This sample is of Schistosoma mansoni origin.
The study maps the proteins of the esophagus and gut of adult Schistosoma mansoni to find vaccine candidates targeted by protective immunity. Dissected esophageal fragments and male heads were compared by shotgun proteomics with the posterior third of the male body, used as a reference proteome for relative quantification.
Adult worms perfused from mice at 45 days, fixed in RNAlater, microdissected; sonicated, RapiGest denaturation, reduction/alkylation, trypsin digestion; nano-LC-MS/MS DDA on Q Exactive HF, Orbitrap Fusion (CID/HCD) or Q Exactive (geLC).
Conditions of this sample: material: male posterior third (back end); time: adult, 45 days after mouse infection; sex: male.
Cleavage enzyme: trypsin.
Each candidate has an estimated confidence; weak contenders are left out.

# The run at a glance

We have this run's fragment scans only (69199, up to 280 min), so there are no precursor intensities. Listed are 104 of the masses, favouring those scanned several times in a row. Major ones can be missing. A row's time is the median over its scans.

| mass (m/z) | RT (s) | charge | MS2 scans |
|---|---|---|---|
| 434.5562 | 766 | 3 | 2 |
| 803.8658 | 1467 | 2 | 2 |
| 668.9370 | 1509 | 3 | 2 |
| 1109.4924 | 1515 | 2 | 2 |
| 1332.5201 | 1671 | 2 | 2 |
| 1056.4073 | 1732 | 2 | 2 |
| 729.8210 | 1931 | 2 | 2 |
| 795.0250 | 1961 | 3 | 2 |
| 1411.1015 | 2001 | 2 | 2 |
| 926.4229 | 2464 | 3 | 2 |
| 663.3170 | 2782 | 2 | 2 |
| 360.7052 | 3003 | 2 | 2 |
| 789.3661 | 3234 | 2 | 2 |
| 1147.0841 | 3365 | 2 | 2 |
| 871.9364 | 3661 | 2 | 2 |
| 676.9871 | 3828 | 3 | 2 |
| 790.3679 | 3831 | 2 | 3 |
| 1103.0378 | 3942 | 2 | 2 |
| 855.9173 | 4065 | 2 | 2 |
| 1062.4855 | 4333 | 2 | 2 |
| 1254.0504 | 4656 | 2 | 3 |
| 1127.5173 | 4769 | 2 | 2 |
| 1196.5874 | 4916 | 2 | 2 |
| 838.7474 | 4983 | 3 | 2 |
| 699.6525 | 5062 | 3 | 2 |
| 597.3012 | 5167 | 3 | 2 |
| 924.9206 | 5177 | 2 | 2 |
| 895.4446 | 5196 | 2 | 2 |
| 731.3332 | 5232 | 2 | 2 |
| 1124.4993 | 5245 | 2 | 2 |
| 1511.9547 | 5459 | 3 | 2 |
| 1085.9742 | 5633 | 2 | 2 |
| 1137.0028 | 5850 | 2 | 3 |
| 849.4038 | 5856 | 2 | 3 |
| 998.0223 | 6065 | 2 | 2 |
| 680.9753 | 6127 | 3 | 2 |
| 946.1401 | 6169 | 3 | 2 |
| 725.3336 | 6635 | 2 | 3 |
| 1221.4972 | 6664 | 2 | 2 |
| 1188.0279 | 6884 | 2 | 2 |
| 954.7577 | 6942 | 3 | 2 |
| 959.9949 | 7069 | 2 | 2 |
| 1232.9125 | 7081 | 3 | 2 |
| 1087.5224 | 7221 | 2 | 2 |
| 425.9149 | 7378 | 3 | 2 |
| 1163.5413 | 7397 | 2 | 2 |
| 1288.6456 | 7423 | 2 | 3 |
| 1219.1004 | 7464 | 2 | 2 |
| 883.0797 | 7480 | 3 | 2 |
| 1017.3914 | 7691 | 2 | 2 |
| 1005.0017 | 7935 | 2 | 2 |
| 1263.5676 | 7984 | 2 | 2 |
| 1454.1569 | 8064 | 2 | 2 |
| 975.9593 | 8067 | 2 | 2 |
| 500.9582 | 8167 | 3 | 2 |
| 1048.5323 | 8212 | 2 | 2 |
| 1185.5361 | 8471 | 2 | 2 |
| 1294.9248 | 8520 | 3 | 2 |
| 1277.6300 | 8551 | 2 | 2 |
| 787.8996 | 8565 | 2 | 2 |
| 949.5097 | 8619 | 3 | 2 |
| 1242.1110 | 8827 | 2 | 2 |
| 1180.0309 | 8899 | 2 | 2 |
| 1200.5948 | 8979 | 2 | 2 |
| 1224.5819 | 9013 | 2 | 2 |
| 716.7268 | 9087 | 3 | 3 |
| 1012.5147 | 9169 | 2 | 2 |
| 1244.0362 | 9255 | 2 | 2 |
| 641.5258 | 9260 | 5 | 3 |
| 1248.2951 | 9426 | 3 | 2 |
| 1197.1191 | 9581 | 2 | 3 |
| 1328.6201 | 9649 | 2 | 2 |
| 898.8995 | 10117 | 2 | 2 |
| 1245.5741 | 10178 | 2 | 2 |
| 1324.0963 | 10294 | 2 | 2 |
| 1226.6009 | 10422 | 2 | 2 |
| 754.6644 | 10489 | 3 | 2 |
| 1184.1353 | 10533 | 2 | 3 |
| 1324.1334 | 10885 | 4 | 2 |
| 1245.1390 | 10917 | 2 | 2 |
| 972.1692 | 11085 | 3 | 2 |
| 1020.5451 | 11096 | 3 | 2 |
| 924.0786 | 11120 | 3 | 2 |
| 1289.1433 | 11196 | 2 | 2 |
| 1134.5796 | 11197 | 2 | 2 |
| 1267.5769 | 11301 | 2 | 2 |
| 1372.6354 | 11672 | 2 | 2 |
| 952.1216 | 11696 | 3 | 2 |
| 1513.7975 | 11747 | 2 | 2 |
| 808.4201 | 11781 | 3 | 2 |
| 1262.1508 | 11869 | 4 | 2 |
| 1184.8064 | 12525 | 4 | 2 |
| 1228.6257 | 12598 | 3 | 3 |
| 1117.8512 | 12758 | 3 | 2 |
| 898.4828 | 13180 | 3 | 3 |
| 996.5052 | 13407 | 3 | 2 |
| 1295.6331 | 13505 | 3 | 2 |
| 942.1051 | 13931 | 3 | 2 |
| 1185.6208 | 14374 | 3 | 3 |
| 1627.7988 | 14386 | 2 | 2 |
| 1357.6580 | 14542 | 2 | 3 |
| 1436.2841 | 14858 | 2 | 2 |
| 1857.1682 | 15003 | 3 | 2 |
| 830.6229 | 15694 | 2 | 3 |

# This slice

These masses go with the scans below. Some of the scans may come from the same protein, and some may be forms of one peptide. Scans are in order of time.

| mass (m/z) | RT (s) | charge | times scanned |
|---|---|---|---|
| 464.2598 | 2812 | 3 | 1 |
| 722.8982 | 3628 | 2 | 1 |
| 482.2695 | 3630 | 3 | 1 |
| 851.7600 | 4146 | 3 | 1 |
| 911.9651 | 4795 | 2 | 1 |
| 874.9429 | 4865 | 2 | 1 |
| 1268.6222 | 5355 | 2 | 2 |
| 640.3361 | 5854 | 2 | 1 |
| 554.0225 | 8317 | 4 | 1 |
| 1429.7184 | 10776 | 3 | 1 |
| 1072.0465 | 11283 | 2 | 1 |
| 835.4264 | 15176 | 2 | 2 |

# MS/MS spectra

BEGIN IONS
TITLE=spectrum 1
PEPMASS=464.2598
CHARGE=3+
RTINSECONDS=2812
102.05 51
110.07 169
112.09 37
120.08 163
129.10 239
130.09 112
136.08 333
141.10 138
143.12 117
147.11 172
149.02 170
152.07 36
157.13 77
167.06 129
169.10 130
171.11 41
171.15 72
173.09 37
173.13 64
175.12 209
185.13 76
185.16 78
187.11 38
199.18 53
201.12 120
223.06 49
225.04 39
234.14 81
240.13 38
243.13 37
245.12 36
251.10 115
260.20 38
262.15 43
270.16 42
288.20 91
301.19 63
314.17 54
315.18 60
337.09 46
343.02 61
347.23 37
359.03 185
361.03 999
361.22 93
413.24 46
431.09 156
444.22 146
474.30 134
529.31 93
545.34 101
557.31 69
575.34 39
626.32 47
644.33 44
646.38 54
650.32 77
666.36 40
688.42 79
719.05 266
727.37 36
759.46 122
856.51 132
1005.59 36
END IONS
Match: RTEGISTTALVSR
Match confidence: high, 90%
Lower-ranked matches: n/a
Source protein: ethanolamine-phosphate cytidylyltransferase (A0A3Q0KQW9)
Fragment matches:
ion	m/z
y1	175.12
b4	444.22
y4	474.30
y5	545.34
y3	361.22
a5	529.31
b5	557.31
y6	646.38
imm. E	102.05
b6-H2O	626.32
b6	644.33
y2	262.15
imm. R-NH3	112.09
b7-H2O	727.37
y2-NH3	245.12
Another precursor seems to contribute: APAIEVISK/2 at m/z 464.28, with y1 147.11, b2 169.10, y2 234.14, b3 240.13, y3 347.23, y6 688.42, y7 759.46, y8 856.51

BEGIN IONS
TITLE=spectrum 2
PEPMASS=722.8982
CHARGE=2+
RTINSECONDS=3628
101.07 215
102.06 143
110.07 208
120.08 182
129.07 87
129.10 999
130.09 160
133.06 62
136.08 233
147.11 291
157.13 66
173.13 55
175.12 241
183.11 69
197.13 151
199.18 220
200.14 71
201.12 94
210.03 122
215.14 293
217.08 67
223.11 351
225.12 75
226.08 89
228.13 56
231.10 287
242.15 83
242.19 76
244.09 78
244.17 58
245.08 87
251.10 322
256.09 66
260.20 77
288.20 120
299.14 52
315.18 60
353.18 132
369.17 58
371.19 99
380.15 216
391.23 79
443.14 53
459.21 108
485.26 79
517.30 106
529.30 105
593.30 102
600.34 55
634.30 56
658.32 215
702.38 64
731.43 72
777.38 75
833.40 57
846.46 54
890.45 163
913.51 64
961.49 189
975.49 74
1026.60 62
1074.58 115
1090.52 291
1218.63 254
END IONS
Match: ILKDEDTIEQLK
Match confidence: very high, 99%
Lower-ranked matches: n/a
Source protein: Ubiquilin 1,2, putative (G4M0X2)
Fragment matches:
ion	m/z
y1-H2O	129.10
y1	147.11
y9	1090.52
y10	1218.63
a2	199.18
imm. Q	101.07
y1-NH3	130.09
imm. E	102.06
y4	517.30
b10++	593.30
y2	260.20
y2-H2O	242.19
y8	975.49
y6	731.43

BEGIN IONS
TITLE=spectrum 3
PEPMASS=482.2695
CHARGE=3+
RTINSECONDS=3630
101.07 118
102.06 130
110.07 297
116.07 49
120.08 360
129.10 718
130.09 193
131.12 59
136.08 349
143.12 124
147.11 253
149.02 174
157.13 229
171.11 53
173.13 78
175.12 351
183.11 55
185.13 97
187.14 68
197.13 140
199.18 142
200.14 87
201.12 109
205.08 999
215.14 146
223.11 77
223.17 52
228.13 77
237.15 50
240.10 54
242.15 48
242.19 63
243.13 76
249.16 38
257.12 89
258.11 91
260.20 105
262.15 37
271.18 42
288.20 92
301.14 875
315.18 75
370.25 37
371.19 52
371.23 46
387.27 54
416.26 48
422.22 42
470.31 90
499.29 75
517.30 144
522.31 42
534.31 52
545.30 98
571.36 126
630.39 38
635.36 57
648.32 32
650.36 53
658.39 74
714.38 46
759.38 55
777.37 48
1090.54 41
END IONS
The same neutral mass as scan 2, at another charge and at about the same time. Shared peaks include scan 2's y1, y2, y4 and y9.
Match: ILKDEDTIEQLK
Match confidence: high, 90%
Lower-ranked matches: n/a
Source protein: Ubiquilin 1,2, putative (G4M0X2)
Fragment matches:
ion	m/z
y1-H2O	129.10
y1	147.11
y1-NH3	130.09
y4	517.30
a2	199.18
imm. E	102.06
imm. Q	101.07
y2	260.20
y4-H2O	499.29
y2-H2O	242.19
y3-NH3	371.23
b6	714.38
y9	1090.54
y5	630.39
y3-H2O	370.25

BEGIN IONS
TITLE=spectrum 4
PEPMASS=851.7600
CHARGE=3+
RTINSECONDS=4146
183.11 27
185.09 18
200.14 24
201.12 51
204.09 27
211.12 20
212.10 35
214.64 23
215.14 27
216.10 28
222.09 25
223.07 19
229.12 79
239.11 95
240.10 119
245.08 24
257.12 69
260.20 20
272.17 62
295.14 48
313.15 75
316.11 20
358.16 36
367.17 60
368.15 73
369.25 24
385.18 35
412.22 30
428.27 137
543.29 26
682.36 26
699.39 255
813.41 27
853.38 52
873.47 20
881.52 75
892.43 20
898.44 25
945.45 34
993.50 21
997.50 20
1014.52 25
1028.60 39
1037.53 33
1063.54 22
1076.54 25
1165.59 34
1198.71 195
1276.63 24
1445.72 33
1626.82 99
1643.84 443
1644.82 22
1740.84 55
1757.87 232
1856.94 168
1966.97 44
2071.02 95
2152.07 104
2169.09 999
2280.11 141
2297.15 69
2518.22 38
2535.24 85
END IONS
Match: QQQPSQVNPTGTSSVVTDVGDRPR
Match confidence: high, 90%
Lower-ranked matches: n/a
Source protein: Ubiquilin 1,2, putative (G4M0X2)
Fragment matches:
ion	m/z
y21	2169.09
y16	1643.84
y6	699.39
y17	1757.87
y18	1856.94
y22-NH3	2280.11
y3	428.27
b2-NH3	240.10
y21-NH3	2152.07
y16-NH3	1626.82
b2-H2O	239.11
int(QPS)	313.15
b3-NH3	368.15
y22	2297.15
b2	257.12
y2	272.17
b3-H2O	367.17
y17-NH3	1740.84
int(VT)	201.12
int(QPS-H2O)	295.14
y19-H2O	1966.97
b3	385.18
int(NP)	212.10
y14	1445.72
int(PSQV)	412.22
int(SQ)	216.10
int(VT-H2O)	183.11
y16-H2O++	813.41
y6-NH3	682.36
y4	543.29
y21-NH3++	1076.54
y8-NH3	898.44
y9	1014.52
y3++	214.64
b8-H2O	892.43
y9-NH3	997.50
int(PS)	185.09

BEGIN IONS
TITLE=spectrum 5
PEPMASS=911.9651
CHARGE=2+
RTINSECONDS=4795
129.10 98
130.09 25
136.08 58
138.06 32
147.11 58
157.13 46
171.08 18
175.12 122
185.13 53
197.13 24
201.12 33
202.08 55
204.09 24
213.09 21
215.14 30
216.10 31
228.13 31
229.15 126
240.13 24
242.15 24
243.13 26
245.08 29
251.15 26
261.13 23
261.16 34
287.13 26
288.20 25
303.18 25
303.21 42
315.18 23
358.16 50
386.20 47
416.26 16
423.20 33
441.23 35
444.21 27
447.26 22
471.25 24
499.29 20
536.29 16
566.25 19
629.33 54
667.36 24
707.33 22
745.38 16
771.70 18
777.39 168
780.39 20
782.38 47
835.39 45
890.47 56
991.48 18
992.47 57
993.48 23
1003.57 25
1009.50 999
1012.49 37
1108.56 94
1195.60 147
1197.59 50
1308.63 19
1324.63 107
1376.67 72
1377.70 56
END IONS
Match: AISNLESVPGGMNHLQR
Match confidence: very high, 99%
Lower-ranked matches: n/a
Source protein: Ubiquilin 1,2, putative (G4M0X2)
Fragment matches:
ion	m/z
y9	1009.50
y11	1195.60
y1	175.12
y12	1324.63
y10	1108.56
y9-NH3	992.47
int(SN)	202.08
b2	185.13
b4	386.20
a2	157.13
int(IS)	201.12
int(NL)	228.13
int(LE-CO)	215.14
int(SNLE)	444.21
int(LE)	243.13
int(HL)	251.15
y2	303.18
y5	667.36
int(LQ)	242.15
int(VP)	197.13
b5	499.29
y4-NH3	536.29
y3	416.26

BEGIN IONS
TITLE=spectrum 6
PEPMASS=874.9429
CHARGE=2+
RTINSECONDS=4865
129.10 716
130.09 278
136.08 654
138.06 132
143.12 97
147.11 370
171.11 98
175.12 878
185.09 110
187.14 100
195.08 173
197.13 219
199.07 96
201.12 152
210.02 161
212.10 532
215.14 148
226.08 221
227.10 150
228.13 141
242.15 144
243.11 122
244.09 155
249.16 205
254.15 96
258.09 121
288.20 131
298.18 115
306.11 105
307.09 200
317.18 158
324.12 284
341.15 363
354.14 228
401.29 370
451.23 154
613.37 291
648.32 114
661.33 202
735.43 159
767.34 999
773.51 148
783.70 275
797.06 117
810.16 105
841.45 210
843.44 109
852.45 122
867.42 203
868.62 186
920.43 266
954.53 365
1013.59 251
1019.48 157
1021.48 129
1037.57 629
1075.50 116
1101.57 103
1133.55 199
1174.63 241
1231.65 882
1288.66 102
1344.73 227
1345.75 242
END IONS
Match: NPELGHM[+15.9949]LNNPDLLR
Match confidence: very high, 99%
Lower-ranked matches: n/a
Source protein: Ubiquilin 1,2, putative (G4M0X2)
Fragment matches:
ion	m/z
y11-CH4SO	1231.65
y1	175.12
y9-CH4SO	1037.57
b2	212.10
y3	401.29
y8	954.53
b3	341.15
y5	613.37
b3-NH3	324.12
y10-CH4SO	1174.63
y7	841.45
b2-NH3	195.08
y2	288.20
y9	1101.57

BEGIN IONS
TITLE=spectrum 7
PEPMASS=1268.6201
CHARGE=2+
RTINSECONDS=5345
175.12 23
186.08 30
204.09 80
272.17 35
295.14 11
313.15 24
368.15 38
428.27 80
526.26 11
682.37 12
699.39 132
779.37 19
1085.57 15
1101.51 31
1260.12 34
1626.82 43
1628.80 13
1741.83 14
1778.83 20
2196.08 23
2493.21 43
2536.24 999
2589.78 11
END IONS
Relative to scan 4, this peptide measures about 17.03 Da lighter. Shared peaks include that scan's y2, y3 and y6. Moved by the same mass: that scan's b3 to 368.15.
Match: [-17.0265]-QQQPSQVNPTGTSSVVTDVGDRPR
Match confidence: high, 90%
Lower-ranked matches: n/a
Source protein: Ubiquilin 1,2, putative (G4M0X2)
Fragment matches:
ion	m/z
p	2536.24
y6	699.39
y3	428.27
y16-NH3	1626.82
b3	368.15
y2	272.17
int(QPS)	313.15
y1	175.12
b7	779.37
y6-NH3	682.37
int(QPS-H2O)	295.14
int(PSQVN)	526.26

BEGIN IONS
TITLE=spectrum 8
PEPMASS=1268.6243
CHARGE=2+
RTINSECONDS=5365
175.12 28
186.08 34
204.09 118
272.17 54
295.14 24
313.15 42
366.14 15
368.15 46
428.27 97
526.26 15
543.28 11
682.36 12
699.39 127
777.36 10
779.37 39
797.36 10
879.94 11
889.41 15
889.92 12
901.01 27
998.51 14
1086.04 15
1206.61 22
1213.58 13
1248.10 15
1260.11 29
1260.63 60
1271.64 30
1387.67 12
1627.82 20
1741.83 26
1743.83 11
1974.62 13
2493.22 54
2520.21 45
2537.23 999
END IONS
The same precursor as scan 7 and at about the same time. Shared peaks include that scan's b3, b7, y1, y2, y3 and y6.
Match: [-17.0265]-QQQPSQVNPTGTSSVVTDVGDRPR
Match confidence: high, 90%
Lower-ranked matches: n/a
Source protein: Ubiquilin 1,2, putative (G4M0X2)
Fragment matches:
ion	m/z
y6	699.39
y3	428.27
y2	272.17
b3	368.15
int(QPS)	313.15
b7	779.37
p-NH3++	1260.11
y1	175.12
int(QPS-H2O)	295.14
int(PSQVN)	526.26
y6-NH3	682.36

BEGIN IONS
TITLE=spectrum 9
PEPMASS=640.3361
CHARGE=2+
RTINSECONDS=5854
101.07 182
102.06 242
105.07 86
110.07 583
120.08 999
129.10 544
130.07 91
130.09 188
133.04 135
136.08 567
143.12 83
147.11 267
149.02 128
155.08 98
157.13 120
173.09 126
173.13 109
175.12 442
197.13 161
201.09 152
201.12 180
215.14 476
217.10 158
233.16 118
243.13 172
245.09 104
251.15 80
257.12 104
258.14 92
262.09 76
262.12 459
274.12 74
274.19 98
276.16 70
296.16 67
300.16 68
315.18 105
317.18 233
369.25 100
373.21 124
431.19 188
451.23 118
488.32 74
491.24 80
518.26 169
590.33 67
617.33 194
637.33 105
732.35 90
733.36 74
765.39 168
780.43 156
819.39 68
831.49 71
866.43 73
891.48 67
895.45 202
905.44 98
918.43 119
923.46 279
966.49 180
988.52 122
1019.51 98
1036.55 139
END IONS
Match: EALADYETVIR
Match confidence: high, 90%
Lower-ranked matches: n/a
Source protein: protein-serine/threonine phosphatase (G4V8L2)
Fragment matches:
ion	m/z
imm. Y	136.08
y1	175.12
a1	102.06
y7	895.45
y8	966.49
y6	780.43
b2	201.09
a2	173.09
y4	488.32
b3-H2O	296.16
Another precursor seems to contribute: FNVWDVGGQEK/2 at m/z 639.81, with y1 147.11, b2 262.12, y2 276.16, y5 518.26, y6 617.33, y7 732.35, y8 918.43

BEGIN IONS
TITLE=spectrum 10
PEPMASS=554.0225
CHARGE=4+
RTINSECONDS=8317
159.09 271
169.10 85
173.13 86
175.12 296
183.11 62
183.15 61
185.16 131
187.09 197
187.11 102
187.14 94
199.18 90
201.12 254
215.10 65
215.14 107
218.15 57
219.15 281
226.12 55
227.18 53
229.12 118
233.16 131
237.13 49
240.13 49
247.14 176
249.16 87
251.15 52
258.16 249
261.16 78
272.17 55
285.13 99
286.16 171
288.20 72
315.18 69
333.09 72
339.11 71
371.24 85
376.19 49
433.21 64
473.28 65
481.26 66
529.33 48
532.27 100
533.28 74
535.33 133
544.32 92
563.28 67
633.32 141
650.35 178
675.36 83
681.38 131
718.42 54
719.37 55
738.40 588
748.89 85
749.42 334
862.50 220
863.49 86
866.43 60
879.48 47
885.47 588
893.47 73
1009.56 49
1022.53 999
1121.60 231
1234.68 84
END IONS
Match: VWVDGC[+57.0215]FDLVHFGHANALR
Match confidence: very high, 99%
Lower-ranked matches: n/a
Source protein: ethanolamine-phosphate cytidylyltransferase (A0A3Q0KQW9)
Fragment matches:
ion	m/z
y9	1022.53
y7	738.40
y8	885.47
y1	175.12
imm. W	159.09
int(DL-CO)	201.12
a2	258.16
y10	1121.60
b2	286.16
y6	681.38
int(DL)	229.12
int(VD-CO)	187.11
int(HF)	285.13
y5	544.32
y13++	748.89
y11	1234.68
y12++	675.36
int(DGC[+57.0215])	333.09
y2	288.20
y4	473.28
int(VD)	215.10
int(VH)	237.13
int(FDL)	376.19
Another precursor seems to contribute: VFIVDFGLAK/2 at m/z 554.82, with y2 218.15, b2 247.14, y5 535.33, y6 650.35, y7 749.42, y8 862.50

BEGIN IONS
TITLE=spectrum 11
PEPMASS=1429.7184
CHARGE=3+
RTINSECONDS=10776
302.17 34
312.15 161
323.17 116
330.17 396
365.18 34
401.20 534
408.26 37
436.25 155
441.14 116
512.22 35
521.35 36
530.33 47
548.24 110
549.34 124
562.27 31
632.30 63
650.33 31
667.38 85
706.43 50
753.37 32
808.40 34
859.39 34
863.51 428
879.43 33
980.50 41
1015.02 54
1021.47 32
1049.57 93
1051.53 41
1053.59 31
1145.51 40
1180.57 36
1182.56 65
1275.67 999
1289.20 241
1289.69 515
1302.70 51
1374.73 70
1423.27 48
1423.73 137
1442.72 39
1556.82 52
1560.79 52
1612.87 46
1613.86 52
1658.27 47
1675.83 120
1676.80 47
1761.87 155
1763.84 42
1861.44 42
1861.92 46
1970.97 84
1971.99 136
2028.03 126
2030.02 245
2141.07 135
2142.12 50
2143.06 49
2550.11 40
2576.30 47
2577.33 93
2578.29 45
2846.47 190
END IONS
Match: none found

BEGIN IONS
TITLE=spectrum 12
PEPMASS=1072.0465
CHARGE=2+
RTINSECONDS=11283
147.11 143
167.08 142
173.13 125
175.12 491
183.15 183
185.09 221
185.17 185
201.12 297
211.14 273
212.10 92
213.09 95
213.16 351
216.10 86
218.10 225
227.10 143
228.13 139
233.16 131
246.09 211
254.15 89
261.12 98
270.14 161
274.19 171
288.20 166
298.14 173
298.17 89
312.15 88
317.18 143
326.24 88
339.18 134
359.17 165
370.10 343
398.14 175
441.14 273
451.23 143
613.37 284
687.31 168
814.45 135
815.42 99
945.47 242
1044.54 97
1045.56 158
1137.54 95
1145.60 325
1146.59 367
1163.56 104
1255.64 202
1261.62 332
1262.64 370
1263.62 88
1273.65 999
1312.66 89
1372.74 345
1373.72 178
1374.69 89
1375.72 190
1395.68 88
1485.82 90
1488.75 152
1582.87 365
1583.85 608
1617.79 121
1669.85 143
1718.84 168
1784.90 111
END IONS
Match: NMLDSPLVQSLMSNPEVIR
Match confidence: very high, 99%
Lower-ranked matches: n/a
Source protein: Ubiquilin 1,2, putative (G4M0X2)
Fragment matches:
ion	m/z
y11	1273.65
y1	175.12
y14	1582.87
y12	1372.74
y10	1145.60
y5	613.37
y8	945.47
a2	218.10
b2	246.09
y11-H2O	1255.64
y2	288.20
b3	359.17
y7	814.45
y16	1784.90
y13	1485.82
int(SPL)	298.17

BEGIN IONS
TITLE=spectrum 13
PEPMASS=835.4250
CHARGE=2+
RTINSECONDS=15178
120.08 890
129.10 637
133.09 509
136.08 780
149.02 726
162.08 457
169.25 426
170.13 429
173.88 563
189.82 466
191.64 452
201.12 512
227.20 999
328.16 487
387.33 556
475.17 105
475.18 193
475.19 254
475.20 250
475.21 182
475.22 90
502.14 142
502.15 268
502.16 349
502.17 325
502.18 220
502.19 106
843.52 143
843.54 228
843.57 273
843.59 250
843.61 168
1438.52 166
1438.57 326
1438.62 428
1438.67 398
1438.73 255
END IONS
Match: not identified

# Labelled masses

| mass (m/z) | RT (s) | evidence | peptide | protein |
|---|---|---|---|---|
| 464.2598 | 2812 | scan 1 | RTEGISTTALVSR | ethanolamine-phosphate cytidylyltransferase (A0A3Q0KQW9) |
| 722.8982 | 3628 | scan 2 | ILKDEDTIEQLK | Ubiquilin 1,2, putative (G4M0X2) |
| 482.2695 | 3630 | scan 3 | ILKDEDTIEQLK | Ubiquilin 1,2, putative (G4M0X2) |
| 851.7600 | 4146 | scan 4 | QQQPSQVNPTGTSSVVTDVGDRPR | Ubiquilin 1,2, putative (G4M0X2) |
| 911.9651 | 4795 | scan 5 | AISNLESVPGGMNHLQR | Ubiquilin 1,2, putative (G4M0X2) |
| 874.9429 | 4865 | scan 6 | NPELGHM[+15.9949]LNNPDLLR | Ubiquilin 1,2, putative (G4M0X2) |
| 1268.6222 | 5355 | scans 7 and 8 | [-17.0265]-QQQPSQVNPTGTSSVVTDVGDRPR | Ubiquilin 1,2, putative (G4M0X2) |
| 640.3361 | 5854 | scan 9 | EALADYETVIR | protein-serine/threonine phosphatase (G4V8L2) |
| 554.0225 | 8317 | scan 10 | VWVDGC[+57.0215]FDLVHFGHANALR | ethanolamine-phosphate cytidylyltransferase (A0A3Q0KQW9) |
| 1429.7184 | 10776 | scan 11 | unknown | - |
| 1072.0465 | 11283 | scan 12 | NMLDSPLVQSLMSNPEVIR | Ubiquilin 1,2, putative (G4M0X2) |
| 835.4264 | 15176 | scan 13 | unknown | - |

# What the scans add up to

- Scans 1 and 10: 2 peptides of ethanolamine-phosphate cytidylyltransferase (A0A3Q0KQW9). These scans cover residues 14-32 and 129-141 of its 412 residues.
- Scans 2, 3, 4, 5, 6, 7, 8 and 12: 5 peptides of Ubiquilin 1,2, putative (G4M0X2). These scans cover residues 51-62, 76-99, 138-156, 172-186 and 208-224 of its 543 residues.